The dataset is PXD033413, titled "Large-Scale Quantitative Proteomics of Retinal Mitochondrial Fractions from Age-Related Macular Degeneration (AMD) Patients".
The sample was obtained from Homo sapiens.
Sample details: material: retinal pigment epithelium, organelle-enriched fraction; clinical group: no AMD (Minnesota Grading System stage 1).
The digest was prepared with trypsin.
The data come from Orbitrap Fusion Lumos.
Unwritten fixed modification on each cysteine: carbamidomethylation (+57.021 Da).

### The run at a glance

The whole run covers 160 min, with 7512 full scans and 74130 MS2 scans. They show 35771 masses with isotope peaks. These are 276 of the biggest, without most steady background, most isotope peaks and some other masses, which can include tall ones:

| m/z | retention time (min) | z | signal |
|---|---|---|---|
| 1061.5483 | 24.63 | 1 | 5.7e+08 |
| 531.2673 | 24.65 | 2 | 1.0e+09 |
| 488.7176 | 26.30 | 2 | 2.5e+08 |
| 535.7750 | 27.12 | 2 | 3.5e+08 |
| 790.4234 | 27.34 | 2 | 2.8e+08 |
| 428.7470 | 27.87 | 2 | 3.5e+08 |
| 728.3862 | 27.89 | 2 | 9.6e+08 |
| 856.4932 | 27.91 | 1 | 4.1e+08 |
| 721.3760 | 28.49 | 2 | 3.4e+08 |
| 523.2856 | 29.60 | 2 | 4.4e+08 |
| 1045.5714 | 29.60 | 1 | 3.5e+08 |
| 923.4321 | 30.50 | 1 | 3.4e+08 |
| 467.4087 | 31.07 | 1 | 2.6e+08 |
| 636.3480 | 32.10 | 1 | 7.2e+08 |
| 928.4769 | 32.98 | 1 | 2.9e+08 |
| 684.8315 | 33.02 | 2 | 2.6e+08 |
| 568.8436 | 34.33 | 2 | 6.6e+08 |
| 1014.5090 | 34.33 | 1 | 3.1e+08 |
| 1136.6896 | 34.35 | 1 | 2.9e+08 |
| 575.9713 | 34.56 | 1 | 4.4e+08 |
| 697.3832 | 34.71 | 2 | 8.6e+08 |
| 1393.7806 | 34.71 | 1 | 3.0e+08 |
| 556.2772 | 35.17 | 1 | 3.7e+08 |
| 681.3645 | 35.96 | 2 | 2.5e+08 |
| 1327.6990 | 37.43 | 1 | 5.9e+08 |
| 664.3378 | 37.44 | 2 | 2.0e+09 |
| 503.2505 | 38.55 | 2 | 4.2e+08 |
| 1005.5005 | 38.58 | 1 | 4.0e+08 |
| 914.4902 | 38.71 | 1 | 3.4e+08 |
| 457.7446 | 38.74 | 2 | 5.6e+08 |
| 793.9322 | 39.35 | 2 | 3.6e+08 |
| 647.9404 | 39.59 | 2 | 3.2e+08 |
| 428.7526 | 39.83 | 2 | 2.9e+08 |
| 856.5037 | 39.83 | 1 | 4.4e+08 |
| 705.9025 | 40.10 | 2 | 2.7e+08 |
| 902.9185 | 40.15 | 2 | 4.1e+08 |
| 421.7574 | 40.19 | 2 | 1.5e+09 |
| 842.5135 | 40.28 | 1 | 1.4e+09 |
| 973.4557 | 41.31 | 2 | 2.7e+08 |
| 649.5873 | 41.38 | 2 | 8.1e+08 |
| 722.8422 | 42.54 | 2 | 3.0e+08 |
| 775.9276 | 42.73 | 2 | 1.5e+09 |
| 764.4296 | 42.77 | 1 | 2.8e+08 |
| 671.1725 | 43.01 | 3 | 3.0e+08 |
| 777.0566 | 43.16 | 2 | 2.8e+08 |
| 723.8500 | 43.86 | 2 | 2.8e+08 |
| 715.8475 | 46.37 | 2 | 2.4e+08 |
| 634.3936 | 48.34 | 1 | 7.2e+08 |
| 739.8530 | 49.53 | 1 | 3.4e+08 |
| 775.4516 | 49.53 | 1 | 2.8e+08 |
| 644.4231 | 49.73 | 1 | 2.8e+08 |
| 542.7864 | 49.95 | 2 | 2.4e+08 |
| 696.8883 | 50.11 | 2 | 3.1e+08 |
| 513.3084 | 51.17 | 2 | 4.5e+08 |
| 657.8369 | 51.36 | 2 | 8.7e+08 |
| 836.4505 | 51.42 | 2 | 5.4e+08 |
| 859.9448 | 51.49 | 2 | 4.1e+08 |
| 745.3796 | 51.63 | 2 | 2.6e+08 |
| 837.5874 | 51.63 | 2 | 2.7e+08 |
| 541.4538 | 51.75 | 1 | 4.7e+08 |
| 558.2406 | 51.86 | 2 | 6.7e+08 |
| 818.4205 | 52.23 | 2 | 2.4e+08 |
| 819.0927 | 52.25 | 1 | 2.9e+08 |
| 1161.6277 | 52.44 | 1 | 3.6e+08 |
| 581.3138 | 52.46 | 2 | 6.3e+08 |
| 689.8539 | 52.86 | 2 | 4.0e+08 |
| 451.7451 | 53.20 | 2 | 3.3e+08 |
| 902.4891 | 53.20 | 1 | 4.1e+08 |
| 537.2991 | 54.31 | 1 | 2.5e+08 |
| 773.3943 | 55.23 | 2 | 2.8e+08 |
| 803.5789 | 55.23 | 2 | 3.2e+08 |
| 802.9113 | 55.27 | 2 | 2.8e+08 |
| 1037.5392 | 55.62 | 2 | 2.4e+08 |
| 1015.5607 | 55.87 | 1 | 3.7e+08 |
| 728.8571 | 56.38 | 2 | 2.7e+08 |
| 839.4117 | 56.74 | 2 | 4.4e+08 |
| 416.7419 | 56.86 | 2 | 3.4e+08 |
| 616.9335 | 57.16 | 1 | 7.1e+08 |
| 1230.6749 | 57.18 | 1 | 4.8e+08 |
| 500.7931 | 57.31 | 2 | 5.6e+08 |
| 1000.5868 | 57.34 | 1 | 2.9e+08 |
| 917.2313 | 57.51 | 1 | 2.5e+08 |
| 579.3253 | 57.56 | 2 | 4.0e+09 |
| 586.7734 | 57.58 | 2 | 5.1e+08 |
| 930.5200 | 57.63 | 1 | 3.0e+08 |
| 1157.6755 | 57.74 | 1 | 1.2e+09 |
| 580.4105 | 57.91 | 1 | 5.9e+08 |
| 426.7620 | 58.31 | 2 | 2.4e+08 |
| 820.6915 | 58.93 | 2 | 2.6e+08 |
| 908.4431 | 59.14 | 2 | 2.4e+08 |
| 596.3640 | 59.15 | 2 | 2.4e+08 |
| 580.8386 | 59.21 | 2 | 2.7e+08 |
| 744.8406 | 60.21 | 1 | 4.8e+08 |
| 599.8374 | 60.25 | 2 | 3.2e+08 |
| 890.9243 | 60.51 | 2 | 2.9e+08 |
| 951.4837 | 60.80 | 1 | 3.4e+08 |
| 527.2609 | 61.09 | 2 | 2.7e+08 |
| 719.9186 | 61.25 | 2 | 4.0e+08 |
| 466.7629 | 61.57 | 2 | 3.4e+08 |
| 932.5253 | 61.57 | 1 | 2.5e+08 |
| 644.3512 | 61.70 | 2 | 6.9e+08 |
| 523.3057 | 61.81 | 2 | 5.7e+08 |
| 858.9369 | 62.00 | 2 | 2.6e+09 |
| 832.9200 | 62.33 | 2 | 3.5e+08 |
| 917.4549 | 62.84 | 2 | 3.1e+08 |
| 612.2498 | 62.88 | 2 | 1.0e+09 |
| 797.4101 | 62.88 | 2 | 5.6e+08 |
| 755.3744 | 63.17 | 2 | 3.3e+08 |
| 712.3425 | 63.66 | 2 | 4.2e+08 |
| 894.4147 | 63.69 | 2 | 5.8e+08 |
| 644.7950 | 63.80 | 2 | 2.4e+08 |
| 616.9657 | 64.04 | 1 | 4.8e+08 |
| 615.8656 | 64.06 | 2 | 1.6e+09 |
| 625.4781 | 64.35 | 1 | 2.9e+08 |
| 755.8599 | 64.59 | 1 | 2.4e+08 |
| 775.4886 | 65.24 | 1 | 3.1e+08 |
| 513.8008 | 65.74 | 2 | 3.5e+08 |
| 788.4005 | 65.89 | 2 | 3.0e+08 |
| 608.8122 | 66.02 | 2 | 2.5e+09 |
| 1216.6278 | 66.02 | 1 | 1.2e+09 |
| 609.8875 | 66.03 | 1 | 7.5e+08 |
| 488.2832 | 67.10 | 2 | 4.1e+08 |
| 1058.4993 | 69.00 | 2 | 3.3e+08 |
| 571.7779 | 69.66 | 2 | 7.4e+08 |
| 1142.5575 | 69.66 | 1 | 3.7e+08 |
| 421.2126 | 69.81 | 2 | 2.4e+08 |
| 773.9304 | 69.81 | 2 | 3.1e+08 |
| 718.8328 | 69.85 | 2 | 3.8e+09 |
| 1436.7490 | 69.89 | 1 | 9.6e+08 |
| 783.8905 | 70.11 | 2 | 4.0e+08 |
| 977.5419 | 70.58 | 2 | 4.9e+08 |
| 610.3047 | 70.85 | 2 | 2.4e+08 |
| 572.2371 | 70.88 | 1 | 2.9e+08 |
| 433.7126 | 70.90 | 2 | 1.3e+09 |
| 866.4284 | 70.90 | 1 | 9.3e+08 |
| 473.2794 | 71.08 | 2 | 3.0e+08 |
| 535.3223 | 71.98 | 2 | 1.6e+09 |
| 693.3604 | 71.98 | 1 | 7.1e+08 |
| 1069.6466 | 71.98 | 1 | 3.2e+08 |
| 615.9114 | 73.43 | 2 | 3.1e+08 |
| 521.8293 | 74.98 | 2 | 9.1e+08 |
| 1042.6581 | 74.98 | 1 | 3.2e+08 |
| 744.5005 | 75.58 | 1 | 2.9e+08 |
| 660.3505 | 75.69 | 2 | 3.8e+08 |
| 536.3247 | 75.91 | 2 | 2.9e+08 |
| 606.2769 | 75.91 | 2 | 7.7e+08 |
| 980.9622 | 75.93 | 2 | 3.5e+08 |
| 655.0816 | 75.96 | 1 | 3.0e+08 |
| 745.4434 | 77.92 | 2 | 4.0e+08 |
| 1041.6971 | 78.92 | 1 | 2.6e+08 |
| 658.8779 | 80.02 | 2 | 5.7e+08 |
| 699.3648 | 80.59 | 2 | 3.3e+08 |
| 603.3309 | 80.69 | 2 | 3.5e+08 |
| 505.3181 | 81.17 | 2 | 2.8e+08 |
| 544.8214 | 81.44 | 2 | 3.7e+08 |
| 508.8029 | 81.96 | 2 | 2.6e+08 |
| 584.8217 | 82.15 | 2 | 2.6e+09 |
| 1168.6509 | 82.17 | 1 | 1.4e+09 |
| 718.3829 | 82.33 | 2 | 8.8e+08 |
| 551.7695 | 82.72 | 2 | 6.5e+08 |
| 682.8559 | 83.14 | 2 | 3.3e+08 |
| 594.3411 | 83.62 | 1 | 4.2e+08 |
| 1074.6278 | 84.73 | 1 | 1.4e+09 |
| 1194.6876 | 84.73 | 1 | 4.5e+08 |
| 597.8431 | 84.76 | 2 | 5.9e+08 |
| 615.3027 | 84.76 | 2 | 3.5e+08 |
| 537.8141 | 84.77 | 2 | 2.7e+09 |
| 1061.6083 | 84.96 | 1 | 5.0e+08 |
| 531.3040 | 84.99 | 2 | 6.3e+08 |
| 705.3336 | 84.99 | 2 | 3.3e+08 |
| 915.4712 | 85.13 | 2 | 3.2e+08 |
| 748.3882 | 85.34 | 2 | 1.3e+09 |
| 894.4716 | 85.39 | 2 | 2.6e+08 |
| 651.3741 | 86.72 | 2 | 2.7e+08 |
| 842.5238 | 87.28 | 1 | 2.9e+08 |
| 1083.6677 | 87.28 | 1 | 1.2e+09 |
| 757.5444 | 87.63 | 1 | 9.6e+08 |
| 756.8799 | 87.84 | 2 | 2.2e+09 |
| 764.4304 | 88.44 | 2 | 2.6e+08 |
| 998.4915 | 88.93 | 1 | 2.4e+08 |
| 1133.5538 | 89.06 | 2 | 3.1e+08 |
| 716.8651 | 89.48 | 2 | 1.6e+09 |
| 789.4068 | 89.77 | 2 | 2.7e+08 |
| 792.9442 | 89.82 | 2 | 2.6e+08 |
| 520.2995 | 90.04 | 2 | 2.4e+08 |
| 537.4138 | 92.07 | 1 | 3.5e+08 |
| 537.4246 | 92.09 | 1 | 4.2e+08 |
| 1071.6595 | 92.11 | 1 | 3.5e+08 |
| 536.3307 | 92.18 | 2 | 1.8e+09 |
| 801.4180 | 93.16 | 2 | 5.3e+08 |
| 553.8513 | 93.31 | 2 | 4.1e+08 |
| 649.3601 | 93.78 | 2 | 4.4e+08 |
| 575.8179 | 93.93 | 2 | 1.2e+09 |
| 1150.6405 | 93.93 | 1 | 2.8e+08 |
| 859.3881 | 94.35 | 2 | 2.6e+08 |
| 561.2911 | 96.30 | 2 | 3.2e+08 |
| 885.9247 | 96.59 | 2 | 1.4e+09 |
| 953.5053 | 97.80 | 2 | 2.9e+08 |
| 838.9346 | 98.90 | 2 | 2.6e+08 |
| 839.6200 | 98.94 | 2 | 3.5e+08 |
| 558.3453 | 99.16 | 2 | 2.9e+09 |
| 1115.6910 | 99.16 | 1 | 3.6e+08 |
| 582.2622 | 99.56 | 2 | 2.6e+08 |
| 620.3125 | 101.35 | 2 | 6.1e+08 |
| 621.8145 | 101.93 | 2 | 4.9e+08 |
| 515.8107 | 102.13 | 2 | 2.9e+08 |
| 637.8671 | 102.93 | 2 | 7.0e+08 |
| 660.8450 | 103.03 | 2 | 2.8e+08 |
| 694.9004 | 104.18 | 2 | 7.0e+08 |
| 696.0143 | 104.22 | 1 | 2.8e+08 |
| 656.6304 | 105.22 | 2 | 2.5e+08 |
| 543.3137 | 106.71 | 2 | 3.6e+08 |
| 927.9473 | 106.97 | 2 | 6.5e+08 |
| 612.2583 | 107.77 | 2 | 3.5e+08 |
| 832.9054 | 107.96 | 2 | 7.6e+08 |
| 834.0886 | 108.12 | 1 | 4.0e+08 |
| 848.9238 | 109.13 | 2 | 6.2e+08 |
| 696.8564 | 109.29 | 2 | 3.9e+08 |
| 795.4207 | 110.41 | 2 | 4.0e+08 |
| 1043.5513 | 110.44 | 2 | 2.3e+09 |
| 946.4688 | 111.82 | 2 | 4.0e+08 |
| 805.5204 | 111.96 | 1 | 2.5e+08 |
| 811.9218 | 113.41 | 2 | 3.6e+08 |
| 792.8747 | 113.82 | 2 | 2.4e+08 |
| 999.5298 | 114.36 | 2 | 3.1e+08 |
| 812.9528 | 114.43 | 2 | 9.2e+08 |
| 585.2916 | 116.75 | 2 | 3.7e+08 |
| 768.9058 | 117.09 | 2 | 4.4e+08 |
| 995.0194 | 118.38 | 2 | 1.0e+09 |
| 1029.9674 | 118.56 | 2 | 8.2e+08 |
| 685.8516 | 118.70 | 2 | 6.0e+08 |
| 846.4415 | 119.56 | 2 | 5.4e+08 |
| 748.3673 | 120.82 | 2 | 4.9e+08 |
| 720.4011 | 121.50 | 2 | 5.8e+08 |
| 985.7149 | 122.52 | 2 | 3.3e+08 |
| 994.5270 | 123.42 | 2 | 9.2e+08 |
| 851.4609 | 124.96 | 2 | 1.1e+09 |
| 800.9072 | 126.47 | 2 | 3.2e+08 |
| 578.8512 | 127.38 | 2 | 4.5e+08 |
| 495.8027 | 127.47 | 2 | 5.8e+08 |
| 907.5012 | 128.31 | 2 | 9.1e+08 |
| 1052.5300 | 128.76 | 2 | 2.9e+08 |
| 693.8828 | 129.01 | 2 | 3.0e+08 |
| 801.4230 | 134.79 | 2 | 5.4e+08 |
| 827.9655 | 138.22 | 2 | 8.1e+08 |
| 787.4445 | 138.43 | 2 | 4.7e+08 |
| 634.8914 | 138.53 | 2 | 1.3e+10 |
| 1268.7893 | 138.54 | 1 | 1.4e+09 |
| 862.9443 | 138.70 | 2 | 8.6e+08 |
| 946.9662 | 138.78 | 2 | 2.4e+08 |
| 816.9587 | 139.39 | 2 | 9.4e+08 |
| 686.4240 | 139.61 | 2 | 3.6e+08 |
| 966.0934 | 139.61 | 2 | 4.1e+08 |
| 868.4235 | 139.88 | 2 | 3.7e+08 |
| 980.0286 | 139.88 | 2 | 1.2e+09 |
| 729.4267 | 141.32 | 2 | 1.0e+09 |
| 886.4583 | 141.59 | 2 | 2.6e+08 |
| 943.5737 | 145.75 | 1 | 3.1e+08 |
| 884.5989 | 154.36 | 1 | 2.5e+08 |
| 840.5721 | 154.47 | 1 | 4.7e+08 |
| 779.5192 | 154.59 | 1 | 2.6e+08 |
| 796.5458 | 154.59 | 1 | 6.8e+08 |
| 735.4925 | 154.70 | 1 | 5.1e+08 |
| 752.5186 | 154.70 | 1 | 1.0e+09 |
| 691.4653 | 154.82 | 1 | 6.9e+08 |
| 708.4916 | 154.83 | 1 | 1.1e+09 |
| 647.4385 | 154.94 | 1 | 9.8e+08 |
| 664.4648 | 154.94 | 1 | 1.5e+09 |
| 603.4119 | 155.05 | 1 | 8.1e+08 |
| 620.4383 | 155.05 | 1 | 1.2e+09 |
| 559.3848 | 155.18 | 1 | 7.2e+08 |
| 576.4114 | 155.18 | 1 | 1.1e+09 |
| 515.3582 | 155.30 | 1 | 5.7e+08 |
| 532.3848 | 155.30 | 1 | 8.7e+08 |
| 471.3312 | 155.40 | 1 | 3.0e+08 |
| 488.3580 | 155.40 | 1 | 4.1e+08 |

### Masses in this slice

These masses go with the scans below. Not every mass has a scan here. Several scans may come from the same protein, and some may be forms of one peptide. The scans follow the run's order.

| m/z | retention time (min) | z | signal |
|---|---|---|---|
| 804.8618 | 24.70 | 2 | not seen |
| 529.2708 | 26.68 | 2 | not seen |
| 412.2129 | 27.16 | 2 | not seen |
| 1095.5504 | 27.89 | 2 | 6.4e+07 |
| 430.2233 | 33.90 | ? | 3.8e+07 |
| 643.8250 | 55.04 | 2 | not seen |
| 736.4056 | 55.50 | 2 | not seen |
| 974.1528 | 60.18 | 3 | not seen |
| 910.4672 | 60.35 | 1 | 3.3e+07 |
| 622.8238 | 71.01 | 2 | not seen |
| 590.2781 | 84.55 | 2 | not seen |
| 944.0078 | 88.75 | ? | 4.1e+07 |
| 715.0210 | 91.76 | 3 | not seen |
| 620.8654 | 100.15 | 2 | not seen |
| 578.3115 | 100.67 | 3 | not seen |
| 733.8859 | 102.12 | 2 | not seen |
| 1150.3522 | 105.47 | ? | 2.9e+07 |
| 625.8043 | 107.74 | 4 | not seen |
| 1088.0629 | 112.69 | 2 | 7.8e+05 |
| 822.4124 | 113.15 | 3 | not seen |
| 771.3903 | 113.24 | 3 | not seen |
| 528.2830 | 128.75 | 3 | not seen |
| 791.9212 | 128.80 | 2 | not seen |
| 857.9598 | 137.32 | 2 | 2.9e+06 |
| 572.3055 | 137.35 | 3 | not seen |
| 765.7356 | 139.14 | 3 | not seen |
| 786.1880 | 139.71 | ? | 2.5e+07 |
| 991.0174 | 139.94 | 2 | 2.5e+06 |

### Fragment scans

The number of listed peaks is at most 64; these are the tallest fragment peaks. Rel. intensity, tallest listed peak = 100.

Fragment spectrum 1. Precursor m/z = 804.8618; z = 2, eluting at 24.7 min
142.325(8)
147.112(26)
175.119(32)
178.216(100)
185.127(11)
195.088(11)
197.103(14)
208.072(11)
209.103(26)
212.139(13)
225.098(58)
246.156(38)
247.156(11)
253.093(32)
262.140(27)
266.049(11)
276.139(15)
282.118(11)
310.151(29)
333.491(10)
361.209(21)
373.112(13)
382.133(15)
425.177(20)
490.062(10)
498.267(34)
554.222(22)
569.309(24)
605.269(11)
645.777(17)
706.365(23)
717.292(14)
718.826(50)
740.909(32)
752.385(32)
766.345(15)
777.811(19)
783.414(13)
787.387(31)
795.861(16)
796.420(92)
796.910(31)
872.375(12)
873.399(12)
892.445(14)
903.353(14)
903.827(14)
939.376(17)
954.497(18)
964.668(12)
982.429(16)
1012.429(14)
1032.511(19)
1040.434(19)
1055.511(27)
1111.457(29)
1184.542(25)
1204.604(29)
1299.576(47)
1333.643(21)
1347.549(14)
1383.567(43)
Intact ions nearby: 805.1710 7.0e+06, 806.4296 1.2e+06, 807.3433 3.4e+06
Best candidate: TAHDEYWHAHVDK [very high, 99%]
Ion assignments:
718.826 → y11++
1299.576 → y10
498.267 → y4
310.151 → b3
1111.457 → b9
262.140 → y2
1055.511 → y8
147.112 → y1
1184.542 → y9
569.309 → y5
706.365 → y6
554.222 → b5
361.209 → y3
425.177 → b4
1040.434 → b8
795.861 → precursor-H2O++
382.133 → HDE internal
903.353 → b7
1012.429 → a8
892.445 → y7
717.292 → b6

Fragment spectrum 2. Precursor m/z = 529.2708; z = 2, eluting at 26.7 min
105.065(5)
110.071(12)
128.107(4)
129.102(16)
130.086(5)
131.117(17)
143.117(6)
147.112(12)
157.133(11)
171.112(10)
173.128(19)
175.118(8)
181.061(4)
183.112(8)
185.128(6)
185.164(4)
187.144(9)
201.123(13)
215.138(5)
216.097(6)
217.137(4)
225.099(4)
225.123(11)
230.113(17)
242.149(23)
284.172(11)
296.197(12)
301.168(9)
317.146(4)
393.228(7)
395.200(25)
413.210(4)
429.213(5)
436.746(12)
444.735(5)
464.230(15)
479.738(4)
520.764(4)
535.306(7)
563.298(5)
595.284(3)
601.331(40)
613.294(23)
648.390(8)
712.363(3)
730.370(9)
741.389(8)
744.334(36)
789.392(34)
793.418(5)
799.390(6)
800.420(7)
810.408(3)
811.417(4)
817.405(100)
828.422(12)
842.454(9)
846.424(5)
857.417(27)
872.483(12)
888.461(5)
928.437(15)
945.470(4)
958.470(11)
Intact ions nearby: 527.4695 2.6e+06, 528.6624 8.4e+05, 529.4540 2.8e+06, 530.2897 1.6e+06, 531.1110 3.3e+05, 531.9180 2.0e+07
Best candidate: VTLMAEEHK [very high, 99%]
Ion assignments:
744.334 → y6
857.417 → y7
395.200 → y3-H2O
613.294 → y5
173.128 → a2
129.102 → y1-H2O
201.123 → b2
110.071 → immonium H
147.112 → y1
296.197 → b3-H2O
284.172 → y2
958.470 → y8
183.112 → b2-H2O
130.086 → y1-NH3
429.213 → y7++
479.738 → y8++
520.764 → precursor-NH3++
413.210 → y3
595.284 → y5-H2O

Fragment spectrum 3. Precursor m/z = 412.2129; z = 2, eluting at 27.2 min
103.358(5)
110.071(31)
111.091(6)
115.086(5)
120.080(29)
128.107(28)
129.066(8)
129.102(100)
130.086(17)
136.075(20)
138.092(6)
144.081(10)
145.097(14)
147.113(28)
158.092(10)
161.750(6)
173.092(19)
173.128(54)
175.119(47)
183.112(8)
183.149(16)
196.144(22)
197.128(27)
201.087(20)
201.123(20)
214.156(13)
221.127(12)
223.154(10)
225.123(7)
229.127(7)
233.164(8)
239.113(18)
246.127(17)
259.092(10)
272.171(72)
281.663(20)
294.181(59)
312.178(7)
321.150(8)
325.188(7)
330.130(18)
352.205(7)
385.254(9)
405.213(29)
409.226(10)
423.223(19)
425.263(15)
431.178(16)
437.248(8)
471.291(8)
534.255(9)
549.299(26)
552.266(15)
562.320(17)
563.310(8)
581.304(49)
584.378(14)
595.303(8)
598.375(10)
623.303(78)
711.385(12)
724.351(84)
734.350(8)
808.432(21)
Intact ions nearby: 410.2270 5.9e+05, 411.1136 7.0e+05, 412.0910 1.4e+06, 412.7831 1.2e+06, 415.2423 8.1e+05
Best candidate: VTAEEFK [very high, 99%]
Ion assignments:
129.102 → y1-H2O
724.351 → y6
623.303 → y5
294.181 → y2
173.128 → a2
120.080 → immonium F
405.213 → y3-H2O
147.113 → y1
201.123 → b2
423.223 → y3
330.130 → AEE internal
130.086 → y1-NH3
431.178 → TAEE internal
552.266 → y4
534.255 → y4-H2O
183.112 → b2-H2O

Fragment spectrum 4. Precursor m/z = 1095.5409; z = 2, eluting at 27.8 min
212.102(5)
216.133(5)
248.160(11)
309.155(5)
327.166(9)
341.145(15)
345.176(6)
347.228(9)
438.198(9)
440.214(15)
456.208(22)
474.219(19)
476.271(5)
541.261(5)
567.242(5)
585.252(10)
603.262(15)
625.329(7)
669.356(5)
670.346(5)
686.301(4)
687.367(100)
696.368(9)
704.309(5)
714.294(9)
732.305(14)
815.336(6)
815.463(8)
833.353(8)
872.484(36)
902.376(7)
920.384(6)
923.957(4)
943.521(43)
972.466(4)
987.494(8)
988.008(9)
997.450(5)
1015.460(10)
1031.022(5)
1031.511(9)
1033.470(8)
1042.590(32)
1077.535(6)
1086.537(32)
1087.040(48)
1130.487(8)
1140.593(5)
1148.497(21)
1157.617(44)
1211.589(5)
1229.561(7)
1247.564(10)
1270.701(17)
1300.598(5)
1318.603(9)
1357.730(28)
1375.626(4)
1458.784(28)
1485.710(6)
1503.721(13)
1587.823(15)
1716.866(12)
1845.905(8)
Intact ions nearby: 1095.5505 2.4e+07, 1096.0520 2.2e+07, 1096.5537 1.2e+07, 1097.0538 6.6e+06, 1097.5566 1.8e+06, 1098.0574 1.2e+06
Best candidate: ESKEEETSIDVAGKPNEVTK [very high, 99%]
Ion assignments:
687.367 → y6
1087.040 → precursor-H2O++ isotope
1157.617 → y11
943.521 → y9
872.484 → y8
1086.537 → precursor-H2O++
1042.590 → y10
1357.730 → y13
1458.784 → y14
456.208 → b4-H2O
1148.497 → b10
474.219 → b4
1270.701 → y12
603.262 → b5
440.214 → PNEV internal
341.145 → PNE internal
1587.823 → y15
732.305 → b6
1503.721 → b14
1716.866 → y16
248.160 → y2
585.252 → b5-H2O
1247.564 → b11
1015.460 → b9-H2O
347.228 → y3
714.294 → b6-H2O
1318.603 → b12
327.166 → b3-H2O
1033.470 → b9
1130.487 → b10-H2O
833.353 → b7
815.463 → y7
1845.905 → y17
902.376 → b8-H2O
1229.561 → b11-H2O
815.336 → b7-H2O
920.384 → b8
1485.710 → b14-H2O
345.176 → b3
216.133 → SK internal
476.271 → y4
1140.593 → y11-NH3
212.102 → PN internal
1031.022 → y19++
669.356 → y6-H2O
704.309 → a6
670.346 → y6-NH3
1300.598 → b12-H2O
541.261 → PNEVT internal
1375.626 → b13

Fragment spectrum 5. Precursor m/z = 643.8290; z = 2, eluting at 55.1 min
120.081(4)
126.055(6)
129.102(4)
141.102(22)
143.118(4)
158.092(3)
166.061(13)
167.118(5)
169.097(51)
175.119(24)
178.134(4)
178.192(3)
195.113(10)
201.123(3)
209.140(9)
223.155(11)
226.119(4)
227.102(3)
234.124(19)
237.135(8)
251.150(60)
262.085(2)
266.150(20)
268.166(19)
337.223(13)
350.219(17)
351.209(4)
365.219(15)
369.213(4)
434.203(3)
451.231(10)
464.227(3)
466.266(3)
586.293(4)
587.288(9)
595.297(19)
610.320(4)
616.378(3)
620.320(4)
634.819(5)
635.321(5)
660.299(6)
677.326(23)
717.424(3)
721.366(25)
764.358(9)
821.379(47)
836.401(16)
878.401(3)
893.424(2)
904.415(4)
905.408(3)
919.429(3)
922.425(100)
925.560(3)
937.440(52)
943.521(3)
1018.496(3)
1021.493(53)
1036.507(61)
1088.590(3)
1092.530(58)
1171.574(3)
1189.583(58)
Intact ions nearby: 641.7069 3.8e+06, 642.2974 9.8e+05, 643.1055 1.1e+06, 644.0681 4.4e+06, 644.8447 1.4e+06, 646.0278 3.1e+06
Best candidate: IHIPDYFPER [high, 85%]
Ion assignments:
1036.507 → y8
251.150 → b2
721.366 → b6-H2O
175.119 → y1
223.155 → a2
587.288 → y9++
635.321 → precursor-NH3++
634.819 → precursor-H2O++
120.081 → immonium F
1018.496 → y8-H2O
158.092 → y1-NH3
905.408 → y7-H2O

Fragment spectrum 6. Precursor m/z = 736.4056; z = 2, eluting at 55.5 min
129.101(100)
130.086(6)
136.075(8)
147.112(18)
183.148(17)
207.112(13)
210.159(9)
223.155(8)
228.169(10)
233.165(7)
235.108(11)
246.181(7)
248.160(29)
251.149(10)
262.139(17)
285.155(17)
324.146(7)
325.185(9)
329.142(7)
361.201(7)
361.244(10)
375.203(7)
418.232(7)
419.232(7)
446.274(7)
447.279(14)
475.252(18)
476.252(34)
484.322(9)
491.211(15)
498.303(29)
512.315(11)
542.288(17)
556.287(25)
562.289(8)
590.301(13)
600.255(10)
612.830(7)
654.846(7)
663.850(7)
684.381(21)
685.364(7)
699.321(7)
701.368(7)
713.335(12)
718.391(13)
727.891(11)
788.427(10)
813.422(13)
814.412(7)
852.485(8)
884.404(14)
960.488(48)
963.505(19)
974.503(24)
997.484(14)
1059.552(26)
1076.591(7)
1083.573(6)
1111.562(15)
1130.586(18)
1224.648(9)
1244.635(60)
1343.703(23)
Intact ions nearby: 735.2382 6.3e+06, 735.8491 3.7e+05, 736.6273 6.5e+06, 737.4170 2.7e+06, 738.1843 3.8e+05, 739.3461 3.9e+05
Best candidate: KVNAVFEWHITK [very high, 99%]
Ion assignments:
129.101 → y1-H2O
1244.635 → y10
960.488 → y7
248.160 → y2
498.303 → y4
1059.552 → y8
556.287 → b9++
974.503 → b8
1343.703 → y11
684.381 → y5
1130.586 → y9
147.112 → y1
285.155 → VNA internal
1111.562 → b9
813.422 → y6
727.891 → precursor-NH3++
512.315 → b5
228.169 → b2
251.149 → HI internal
361.244 → y3
788.427 → b7
600.255 → FEWH internal
210.159 → b2-H2O
325.185 → b3-NH3
1224.648 → b10
484.322 → a5
223.155 → HI-CO internal
663.850 → y11-NH3++
324.146 → WH internal
612.830 → b10++
1083.573 → a9
130.086 → y1-NH3

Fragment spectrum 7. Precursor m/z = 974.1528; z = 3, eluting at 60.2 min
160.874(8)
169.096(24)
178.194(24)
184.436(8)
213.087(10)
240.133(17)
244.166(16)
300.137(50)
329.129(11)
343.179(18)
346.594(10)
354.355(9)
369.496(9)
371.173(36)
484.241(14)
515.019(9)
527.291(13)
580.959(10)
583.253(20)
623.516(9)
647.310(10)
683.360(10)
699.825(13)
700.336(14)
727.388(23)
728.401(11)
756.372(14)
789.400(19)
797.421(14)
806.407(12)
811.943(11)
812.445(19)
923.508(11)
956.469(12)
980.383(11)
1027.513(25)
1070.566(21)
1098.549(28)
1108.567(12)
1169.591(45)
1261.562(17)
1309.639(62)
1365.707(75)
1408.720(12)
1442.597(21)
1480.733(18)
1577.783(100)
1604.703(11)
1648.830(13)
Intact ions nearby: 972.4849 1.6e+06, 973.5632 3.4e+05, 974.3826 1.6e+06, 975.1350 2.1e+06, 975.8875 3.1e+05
Best candidate: AKDTSSEEVNLSHIVPCEPVPEEKPK picked at isotope +1 [low, 60%]
Ion assignments:
1309.639 → y11
727.388 → y6
244.166 → y2
756.372 → b14++
699.825 → b13++
1408.720 → y12
923.508 → y8

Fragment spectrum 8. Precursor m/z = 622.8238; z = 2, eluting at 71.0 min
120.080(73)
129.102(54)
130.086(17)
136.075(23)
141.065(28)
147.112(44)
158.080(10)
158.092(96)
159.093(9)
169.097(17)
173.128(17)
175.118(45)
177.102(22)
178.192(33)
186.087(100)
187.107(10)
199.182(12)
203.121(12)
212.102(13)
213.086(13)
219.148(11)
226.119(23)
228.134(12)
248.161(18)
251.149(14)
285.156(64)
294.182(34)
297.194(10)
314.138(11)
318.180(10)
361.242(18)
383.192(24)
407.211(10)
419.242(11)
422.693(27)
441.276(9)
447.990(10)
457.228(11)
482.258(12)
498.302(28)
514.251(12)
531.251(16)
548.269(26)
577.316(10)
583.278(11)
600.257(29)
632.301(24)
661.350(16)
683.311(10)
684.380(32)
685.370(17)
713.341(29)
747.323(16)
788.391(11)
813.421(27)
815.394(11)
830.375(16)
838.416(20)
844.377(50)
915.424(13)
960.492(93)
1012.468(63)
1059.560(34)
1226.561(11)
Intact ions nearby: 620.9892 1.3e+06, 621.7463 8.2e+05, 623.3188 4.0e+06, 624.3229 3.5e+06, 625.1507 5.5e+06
Compared with scan 6, this peptide measures about 227.16 Da lighter. The peaks in common include that scan's y1, y2, y3, y4, y5, y6, y7 and y8. Shifted by that mass: scan 6's b5 to 285.156 (b3 here).
Best candidate: NAVFEWHITK [very high, 99%]
Ion assignments:
186.087 → b2
158.092 → a2
960.492 → y7
120.080 → immonium F
285.156 → b3
129.102 → y1-H2O
147.112 → y1
1059.560 → y8
684.380 → y5
600.257 → FEWH internal
498.302 → y4
813.421 → y6
361.242 → y3
248.161 → y2
130.086 → y1-NH3
251.149 → HI internal
318.180 → AVF internal
407.211 → y6++
159.093 → immonium W

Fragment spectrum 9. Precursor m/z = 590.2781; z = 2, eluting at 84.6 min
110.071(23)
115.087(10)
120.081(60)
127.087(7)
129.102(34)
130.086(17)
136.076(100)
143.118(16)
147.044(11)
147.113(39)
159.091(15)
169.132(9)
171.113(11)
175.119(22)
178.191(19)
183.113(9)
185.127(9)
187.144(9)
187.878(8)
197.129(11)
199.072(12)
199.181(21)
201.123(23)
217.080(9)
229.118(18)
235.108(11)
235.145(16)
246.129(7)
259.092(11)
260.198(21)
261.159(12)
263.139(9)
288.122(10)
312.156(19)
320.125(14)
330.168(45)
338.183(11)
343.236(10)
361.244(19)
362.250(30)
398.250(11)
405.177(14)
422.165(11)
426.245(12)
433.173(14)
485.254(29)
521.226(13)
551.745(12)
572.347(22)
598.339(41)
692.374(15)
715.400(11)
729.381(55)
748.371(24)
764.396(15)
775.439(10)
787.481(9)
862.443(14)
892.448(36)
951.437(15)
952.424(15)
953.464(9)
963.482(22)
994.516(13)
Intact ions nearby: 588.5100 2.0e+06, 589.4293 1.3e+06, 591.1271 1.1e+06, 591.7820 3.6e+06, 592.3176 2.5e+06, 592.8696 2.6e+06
Best candidate: ESAYMLFYR [very high, 99%]
Ion assignments:
136.076 → immonium Y
120.081 → immonium F
729.381 → y5
598.339 → y4
892.448 → y6
485.254 → y3
963.482 → y7
175.119 → y1
433.173 → b4-H2O
199.072 → b2-H2O
338.183 → y2
288.122 → b3
217.080 → b2

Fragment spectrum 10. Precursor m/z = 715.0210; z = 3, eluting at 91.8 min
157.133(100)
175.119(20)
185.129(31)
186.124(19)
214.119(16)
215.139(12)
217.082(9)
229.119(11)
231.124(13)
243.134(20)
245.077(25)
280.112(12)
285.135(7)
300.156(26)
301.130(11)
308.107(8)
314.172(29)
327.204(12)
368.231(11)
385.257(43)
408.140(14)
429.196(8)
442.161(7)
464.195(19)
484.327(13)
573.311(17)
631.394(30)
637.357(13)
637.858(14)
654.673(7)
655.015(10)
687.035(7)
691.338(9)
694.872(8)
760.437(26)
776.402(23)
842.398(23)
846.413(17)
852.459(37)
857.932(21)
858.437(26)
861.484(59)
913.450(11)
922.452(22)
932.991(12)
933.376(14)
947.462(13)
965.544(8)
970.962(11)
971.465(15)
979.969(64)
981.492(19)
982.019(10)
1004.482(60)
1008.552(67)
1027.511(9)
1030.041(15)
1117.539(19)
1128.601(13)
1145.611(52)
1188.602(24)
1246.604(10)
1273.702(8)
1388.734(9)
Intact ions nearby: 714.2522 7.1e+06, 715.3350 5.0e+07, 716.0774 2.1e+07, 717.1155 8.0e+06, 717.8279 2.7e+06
Best candidate: ALDEYYDKHFTEFVPLR [very high, 99%]
Ion assignments:
157.133 → a2
1008.552 → y8
979.969 → y15++
861.484 → y7
1145.611 → y9
385.257 → y3
185.129 → b2
631.394 → y5
858.437 → y13++ isotope
300.156 → b3
760.437 → y6
245.077 → DE internal
776.402 → y12++
922.452 → y14++
857.932 → y13++
175.119 → y1
573.311 → y9++
637.858 → y10++ isotope
408.140 → DEY internal
637.357 → y10++
484.327 → y4
368.231 → y3-NH3
970.962 → y15-H2O++
229.119 → LD internal
913.450 → y14-H2O++
217.082 → DE-CO internal
1027.511 → y16-H2O++
1388.734 → y11
694.872 → y11++
429.196 → b4
1273.702 → y10
285.135 → HF internal
442.161 → YYD internal
Another precursor seems to contribute: NWYLPAPEVSPR, charge 2, m/z 714.87; its peaks: b2 301.130, b3 464.195, y8 852.459, y9 965.544, b8 971.465, y10 1128.601

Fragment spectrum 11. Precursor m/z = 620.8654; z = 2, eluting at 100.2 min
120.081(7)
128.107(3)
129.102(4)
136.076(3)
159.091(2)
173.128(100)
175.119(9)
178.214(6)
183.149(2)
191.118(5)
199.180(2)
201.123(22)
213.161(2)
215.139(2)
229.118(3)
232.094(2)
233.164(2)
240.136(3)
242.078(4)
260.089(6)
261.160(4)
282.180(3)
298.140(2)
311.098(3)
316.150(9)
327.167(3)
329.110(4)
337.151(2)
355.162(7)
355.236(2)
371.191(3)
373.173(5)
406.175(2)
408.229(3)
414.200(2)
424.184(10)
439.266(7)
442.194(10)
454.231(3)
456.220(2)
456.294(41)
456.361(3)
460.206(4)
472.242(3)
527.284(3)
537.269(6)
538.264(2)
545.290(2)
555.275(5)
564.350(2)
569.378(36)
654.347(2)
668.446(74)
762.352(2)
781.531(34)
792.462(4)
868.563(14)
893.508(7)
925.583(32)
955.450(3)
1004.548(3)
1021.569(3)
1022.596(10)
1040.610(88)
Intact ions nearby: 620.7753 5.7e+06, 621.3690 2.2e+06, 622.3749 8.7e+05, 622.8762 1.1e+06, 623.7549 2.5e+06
Best candidate: SIDGSIVLPLAR [very high, 99%]
Ion assignments:
173.128 → a2
1040.610 → y10
668.446 → y6
456.294 → y4
569.378 → y5
781.531 → y7
925.583 → y9
201.123 → b2
868.563 → y8
1022.596 → y10-H2O
442.194 → b5-H2O
175.119 → y1
316.150 → b3
355.162 → b4-H2O
439.266 → y4-NH3
260.089 → DGS internal
373.173 → b4
555.275 → b6-H2O
242.078 → DGS-H2O internal
460.206 → b5
229.118 → ID internal
282.180 → PLA internal
213.161 → IV internal
654.347 → b7-H2O
298.140 → b3-H2O

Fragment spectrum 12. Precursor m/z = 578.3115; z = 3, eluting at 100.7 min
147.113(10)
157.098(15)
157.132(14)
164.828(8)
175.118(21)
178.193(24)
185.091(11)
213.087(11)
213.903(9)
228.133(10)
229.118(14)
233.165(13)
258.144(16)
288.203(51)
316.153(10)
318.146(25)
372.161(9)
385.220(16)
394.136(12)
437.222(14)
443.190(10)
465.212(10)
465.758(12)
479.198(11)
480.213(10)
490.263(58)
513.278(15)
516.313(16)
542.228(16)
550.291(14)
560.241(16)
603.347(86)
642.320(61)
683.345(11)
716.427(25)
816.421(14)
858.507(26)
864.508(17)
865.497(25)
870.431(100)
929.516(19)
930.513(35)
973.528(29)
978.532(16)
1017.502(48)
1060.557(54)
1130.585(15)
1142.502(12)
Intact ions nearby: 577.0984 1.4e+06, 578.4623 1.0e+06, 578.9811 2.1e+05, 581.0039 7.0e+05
Best candidate: RLDQELDFILSQQK [very high, 99%]
Ion assignments:
870.431 → b7
603.347 → y5
642.320 → b5
490.263 → y4
1017.502 → b8
716.427 → y6
978.532 → y8
385.220 → b3
258.144 → y2-NH3
1130.585 → b9
513.278 → b4
229.118 → LD internal
147.113 → y1

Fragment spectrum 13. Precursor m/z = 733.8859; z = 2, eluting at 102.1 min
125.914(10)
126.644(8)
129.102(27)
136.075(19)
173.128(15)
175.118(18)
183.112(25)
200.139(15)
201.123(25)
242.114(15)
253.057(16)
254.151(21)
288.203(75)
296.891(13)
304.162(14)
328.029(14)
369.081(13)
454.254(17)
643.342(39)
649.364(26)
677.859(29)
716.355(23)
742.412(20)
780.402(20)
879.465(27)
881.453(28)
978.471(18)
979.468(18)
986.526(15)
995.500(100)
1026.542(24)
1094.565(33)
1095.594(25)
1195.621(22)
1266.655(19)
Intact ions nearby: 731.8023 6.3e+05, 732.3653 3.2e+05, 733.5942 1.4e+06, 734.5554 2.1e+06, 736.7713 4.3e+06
Best candidate: ISATVNTMVFDIR [very high, 99%]
Ion assignments:
995.500 → y8
288.203 → y2
1094.565 → y9
881.453 → y7
649.364 → y5
201.123 → b2
183.112 → b2-H2O
1195.621 → y10
254.151 → b3-H2O
780.402 → y6
1266.655 → y11
979.468 → y8-NH3 isotope
175.118 → y1
978.471 → y8-NH3
173.128 → a2

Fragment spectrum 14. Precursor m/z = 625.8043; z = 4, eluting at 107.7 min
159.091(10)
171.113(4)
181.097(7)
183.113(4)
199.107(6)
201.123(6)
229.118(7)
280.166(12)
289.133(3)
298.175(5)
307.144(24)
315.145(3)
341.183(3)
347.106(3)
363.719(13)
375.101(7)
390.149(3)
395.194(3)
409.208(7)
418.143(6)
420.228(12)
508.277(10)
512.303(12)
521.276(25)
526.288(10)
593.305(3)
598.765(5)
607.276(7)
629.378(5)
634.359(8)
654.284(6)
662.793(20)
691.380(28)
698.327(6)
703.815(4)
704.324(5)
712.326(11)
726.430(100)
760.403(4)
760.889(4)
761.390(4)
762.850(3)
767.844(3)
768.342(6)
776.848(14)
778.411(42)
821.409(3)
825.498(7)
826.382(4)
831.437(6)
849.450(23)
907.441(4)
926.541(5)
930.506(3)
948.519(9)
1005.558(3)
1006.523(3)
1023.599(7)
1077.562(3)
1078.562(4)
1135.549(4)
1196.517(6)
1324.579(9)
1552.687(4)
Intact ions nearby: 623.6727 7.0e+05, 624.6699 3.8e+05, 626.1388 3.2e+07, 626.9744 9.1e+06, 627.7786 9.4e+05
Best candidate: unassigned
Some peaks fit a peptide that may have been co-isolated: LDPTVPPLPFR, charge 2, m/z 626.36; its peaks: b2 229.118, b5 526.288, y5 629.378, y6 726.430, y7 825.498, y8 926.541, y9 1023.599

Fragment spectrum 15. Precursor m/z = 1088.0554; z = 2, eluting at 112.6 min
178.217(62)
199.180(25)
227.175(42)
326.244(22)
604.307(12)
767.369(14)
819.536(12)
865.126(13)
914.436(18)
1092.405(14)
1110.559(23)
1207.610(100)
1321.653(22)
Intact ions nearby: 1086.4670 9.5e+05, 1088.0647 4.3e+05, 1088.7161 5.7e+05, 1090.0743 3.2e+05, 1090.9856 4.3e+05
Best candidate: ILVIDANDNPPVFSQDVYR [high, 90%]
Ion assignments:
1207.610 → y10
227.175 → b2
199.180 → a2
1110.559 → y9
326.244 → b3
1321.653 → y11
914.436 → y7
767.369 → y6
604.307 → y10++

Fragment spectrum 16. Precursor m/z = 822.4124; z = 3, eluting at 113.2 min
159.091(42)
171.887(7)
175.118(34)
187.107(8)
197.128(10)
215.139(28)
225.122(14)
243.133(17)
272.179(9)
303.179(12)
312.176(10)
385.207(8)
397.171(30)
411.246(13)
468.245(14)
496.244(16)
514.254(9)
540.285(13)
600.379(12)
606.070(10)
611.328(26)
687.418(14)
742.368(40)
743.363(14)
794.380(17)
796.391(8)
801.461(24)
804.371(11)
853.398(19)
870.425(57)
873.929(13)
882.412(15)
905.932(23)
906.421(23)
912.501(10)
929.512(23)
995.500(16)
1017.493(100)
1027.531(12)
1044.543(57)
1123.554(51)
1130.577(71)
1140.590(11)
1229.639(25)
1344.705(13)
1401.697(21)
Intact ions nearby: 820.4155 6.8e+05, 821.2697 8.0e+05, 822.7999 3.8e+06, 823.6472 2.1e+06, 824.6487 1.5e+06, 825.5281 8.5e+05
Best candidate: unidentified

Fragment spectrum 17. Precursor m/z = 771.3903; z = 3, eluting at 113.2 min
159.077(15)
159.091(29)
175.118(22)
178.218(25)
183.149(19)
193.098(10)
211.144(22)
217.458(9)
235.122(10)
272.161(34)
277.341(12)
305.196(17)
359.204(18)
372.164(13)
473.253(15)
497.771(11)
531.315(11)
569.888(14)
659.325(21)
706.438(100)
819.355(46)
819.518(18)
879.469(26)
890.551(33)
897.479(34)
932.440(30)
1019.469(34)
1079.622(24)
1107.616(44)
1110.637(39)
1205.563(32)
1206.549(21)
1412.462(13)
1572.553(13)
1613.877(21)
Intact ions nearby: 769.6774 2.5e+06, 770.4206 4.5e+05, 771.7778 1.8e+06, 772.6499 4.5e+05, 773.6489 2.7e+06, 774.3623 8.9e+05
Best candidate: IERPGGSLSPIWSICWNPSR [very high, 99%]
Ion assignments:
819.355 → y6
1107.616 → b11
1019.469 → y8
897.479 → b9
1205.563 → y9
932.440 → y7
159.091 → immonium W
879.469 → b9-H2O
1079.622 → a11
175.118 → y1
211.144 → PI internal
659.325 → y5
183.149 → PI-CO internal
359.204 → y3
473.253 → y4
497.771 → b10++

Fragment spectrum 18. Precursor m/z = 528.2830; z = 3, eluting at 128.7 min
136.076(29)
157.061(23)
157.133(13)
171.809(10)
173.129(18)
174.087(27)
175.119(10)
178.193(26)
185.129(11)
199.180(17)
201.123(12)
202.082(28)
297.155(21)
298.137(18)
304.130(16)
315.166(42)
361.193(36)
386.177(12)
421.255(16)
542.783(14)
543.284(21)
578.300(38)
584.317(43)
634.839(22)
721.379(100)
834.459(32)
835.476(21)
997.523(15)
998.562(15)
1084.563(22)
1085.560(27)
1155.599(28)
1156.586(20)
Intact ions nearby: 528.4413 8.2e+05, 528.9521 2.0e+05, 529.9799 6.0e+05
Best candidate: NSLLASYIHYVFR [very high, 99%]
Ion assignments:
721.379 → y5
584.317 → y4
315.166 → b3
578.300 → y9++
361.193 → y5++
834.459 → y6
136.076 → immonium Y
202.082 → b2
1155.599 → y9
1085.560 → y8 isotope
174.087 → a2
1084.563 → y8
634.839 → y10++
297.155 → b3-H2O
298.137 → b3-NH3
173.129 → SL-CO internal
421.255 → y3
997.523 → y7
542.783 → y8++
157.133 → LA-CO internal
201.123 → SL internal
185.129 → LA internal
175.119 → y1

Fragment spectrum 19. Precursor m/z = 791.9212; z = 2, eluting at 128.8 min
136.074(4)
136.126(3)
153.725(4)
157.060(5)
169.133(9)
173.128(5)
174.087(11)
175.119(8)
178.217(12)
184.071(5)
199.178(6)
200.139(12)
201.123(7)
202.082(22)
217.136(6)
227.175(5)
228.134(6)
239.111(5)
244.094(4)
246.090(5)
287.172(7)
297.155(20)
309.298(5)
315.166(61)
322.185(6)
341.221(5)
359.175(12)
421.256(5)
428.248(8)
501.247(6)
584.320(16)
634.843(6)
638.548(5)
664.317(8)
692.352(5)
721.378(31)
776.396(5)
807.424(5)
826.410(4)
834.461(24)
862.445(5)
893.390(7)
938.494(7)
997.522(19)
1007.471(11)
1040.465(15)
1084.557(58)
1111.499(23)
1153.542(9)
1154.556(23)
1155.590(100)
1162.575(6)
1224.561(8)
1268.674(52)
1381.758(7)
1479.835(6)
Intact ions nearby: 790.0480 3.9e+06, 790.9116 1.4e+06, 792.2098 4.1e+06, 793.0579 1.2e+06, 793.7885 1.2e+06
The same neutral mass as scan 18, in a different charge state and at about the same time. The peaks in common include scan 18's y3, y4, y5, y6, y7, y8, y9 and y10++.
Best candidate: NSLLASYIHYVFR [very high, 99%]
Ion assignments:
1155.590 → y9
315.166 → b3
1084.557 → y8
1268.674 → y10
721.378 → y5
834.461 → y6
202.082 → b2
297.155 → b3-H2O
997.522 → y7
584.320 → y4
174.087 → a2
428.248 → b4
175.119 → y1
1381.758 → y11
287.172 → a3
201.123 → SL internal
322.185 → y2
1162.575 → b10
501.247 → SYIH internal
199.178 → LL-CO internal
634.843 → y10++
227.175 → LL internal
173.128 → SL-CO internal
421.256 → y3
184.071 → b2-H2O
136.074 → immonium Y

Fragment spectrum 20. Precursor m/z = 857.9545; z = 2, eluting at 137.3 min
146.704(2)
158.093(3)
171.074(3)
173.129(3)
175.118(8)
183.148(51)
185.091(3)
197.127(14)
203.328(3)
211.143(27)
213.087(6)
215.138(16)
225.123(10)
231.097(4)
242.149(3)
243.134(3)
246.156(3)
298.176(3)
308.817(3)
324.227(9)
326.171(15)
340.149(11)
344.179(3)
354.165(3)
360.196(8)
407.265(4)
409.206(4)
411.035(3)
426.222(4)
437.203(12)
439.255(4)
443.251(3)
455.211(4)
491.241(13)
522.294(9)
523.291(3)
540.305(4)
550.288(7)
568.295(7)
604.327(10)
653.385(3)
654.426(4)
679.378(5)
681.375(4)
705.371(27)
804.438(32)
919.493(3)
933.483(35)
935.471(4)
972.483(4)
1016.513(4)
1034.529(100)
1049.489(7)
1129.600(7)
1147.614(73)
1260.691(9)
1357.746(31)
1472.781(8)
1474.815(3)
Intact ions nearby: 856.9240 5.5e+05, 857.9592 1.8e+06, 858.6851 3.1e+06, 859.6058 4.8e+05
Best candidate: ELDPILTEVTLMNAR [very high, 99%]
Ion assignments:
1034.529 → y9
1147.614 → y10
183.148 → PI-CO internal
933.483 → y8
804.438 → y7
1357.746 → y12
705.371 → y6
211.143 → PI internal
215.138 → a2
326.171 → LDP internal
491.241 → y4
437.203 → b4-H2O
340.149 → b3-H2O
604.327 → y5
225.123 → b2-H2O
1260.691 → y11
324.227 → PIL internal
175.118 → y1
1472.781 → y13
360.196 → y3
568.295 → b5
1129.600 → y10-H2O
550.288 → b5-H2O
213.087 → DP internal
679.378 → y12++
455.211 → b4
540.305 → a5
231.097 → TE internal
439.255 → LDPI internal
681.375 → b6
1016.513 → y9-H2O
246.156 → y2
443.251 → LTEV internal
344.179 → LTE internal
653.385 → a6
243.134 → b2
158.093 → y1-NH3
185.091 → DP-CO internal

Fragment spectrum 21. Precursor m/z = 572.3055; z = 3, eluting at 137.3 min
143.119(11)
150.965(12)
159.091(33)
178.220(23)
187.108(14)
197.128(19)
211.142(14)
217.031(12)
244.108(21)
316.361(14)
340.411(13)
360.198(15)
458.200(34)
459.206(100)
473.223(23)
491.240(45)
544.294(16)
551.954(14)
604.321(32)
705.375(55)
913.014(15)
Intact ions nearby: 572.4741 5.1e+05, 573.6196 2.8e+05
The same neutral mass as scan 20, at another charge and at about the same time. The peaks in common include that scan's y3, y4, y5 and y6.
Best candidate: ELDPILTEVTLMNAR [high, 90%]
Ion assignments:
705.375 → y6
491.240 → y4
604.321 → y5
360.198 → y3

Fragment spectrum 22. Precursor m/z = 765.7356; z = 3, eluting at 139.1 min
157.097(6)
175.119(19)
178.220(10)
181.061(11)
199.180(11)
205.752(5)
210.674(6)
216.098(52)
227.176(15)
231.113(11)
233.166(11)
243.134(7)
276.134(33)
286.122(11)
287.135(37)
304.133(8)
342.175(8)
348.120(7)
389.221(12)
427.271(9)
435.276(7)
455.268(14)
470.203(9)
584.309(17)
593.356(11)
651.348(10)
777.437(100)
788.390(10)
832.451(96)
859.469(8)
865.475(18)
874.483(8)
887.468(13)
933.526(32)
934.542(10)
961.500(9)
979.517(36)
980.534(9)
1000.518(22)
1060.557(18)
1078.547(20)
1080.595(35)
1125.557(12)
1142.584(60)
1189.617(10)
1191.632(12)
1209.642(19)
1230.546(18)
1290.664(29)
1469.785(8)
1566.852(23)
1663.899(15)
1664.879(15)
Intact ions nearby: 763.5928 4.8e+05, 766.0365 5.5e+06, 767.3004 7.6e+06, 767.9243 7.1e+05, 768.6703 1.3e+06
Best candidate: SQAMTLPPFLEFGVPSPAHLR [very high, 99%]
Ion assignments:
777.437 → y7
832.451 → y15++
216.098 → b2
287.135 → b3
1080.595 → y10
933.526 → y9
1566.852 → y14
1209.642 → y11
175.119 → y1
584.309 → PPFLE internal
1663.899 → y15
455.268 → LPPF internal
389.221 → y7++
1191.632 → y11-H2O
593.356 → y5
286.122 → AMT-H2O internal
1469.785 → y13
859.469 → y8-NH3
304.133 → AMT internal
243.134 → LE internal
157.097 → GV internal

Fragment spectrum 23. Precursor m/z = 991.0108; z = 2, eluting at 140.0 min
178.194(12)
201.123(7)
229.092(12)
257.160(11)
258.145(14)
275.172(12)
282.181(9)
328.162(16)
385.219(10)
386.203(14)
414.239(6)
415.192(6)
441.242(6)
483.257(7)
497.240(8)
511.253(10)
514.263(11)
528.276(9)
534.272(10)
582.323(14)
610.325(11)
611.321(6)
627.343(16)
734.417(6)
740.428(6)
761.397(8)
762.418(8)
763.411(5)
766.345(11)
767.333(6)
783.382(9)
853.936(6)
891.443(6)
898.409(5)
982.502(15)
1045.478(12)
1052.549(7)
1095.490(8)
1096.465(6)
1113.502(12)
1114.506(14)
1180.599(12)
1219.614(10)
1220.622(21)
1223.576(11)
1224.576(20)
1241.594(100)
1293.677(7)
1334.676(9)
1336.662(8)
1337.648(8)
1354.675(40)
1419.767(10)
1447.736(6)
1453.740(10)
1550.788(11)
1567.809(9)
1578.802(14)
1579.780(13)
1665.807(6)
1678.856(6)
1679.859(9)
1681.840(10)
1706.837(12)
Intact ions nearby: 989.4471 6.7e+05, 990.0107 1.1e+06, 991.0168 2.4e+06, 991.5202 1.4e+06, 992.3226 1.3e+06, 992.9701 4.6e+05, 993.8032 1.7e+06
Best candidate: ISVNNVLPVFDNLMQQK, carrying a sodium ion in place of a proton (+21.982 Da) at an undetermined site [high, 90%]
Ion assignments:
1241.594 → y10
1354.675 → y11
1220.622 → b11
1224.576 → y10-NH3
328.162 → VNN internal
627.343 → b6
982.502 → precursor-NH3++
386.203 → y3-NH3
1578.802 → b14
258.145 → y2-NH3
1706.837 → b15
1045.478 → y8
275.172 → y2
229.092 → NN internal
610.325 → b6-NH3
1550.788 → y13-NH3
257.160 → y2-H2O
1223.576 → y10-H2O
1453.740 → y12
1419.767 → a13
511.253 → b5-NH3
534.272 → y4
385.219 → y3-H2O
1681.840 → y14
282.181 → b3-H2O
1334.676 → b12
1679.859 → a15 isotope
1567.809 → y13
528.276 → b5
1336.662 → y11-H2O
761.397 → y6
1337.648 → y11-NH3
201.123 → b2
415.192 → SVNN internal
740.428 → b7
414.239 → b4
1678.856 → a15
441.242 → NNVL internal
1447.736 → b13
898.409 → y7

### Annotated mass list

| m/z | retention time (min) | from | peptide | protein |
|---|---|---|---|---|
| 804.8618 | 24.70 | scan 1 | TAHDEYWHAHVDK | OGFOD3 |
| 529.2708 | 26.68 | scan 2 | VTLMAEEHK | PTPRZ1 |
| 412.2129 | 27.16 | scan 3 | VTAEEFK | FKBP9 (or a close relative) |
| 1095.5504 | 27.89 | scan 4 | ESKEEETSIDVAGKPNEVTK | SLC16A1 |
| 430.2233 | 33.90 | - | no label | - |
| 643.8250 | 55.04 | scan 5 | IHIPDYFPER | KCTD8 |
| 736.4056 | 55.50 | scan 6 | KVNAVFEWHITK | HSD17B4 |
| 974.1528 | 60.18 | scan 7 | AKDTSSEEVNLSHIVPCEPVPEEKPK picked at isotope +1 (uncertain) | SPART, if the peptide is right |
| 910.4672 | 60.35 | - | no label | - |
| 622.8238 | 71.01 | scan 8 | NAVFEWHITK | HSD17B4 |
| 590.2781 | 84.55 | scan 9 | ESAYMLFYR | USP40 |
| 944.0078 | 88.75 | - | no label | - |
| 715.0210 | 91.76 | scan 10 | ALDEYYDKHFTEFVPLR | ATP6V1A |
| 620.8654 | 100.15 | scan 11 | SIDGSIVLPLAR | ATP13A1 |
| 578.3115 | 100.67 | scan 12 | RLDQELDFILSQQK | NUP62 |
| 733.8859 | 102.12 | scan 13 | ISATVNTMVFDIR | USP40 |
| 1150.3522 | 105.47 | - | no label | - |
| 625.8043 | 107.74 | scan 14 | no label | - |
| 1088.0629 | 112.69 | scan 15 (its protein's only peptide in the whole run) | ILVIDANDNPPVFSQDVYR | PCDHGB7 (rests on one peptide) |
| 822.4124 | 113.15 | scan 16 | no label | - |
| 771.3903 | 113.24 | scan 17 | IERPGGSLSPIWSICWNPSR | a variant or close relative of IFT122 |
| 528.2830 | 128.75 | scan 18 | NSLLASYIHYVFR | DOCK7 |
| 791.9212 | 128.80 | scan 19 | NSLLASYIHYVFR | DOCK7 |
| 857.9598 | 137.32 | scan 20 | ELDPILTEVTLMNAR | COG4 |
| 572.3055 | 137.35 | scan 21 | ELDPILTEVTLMNAR | COG4 |
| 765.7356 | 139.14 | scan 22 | SQAMTLPPFLEFGVPSPAHLR | USP40 |
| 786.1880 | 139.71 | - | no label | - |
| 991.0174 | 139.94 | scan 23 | ISVNNVLPVFDNLMQQK with a sodium ion in place of a proton (+21.982 Da) (unlocalised) | CTSD |

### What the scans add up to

- Scans 6 and 8: 2 peptides of Peroxisomal multifunctional enzyme type 2 (HSD17B4, P51659). These scans cover residues 645-656 of its 736 residues.
- Scans 9, 13 and 22: 3 peptides of Ubiquitin carboxyl-terminal hydrolase 40 (USP40, Q9NVE5). These scans cover residues 472-480, 768-780 and 1002-1022 of its 1235 residues.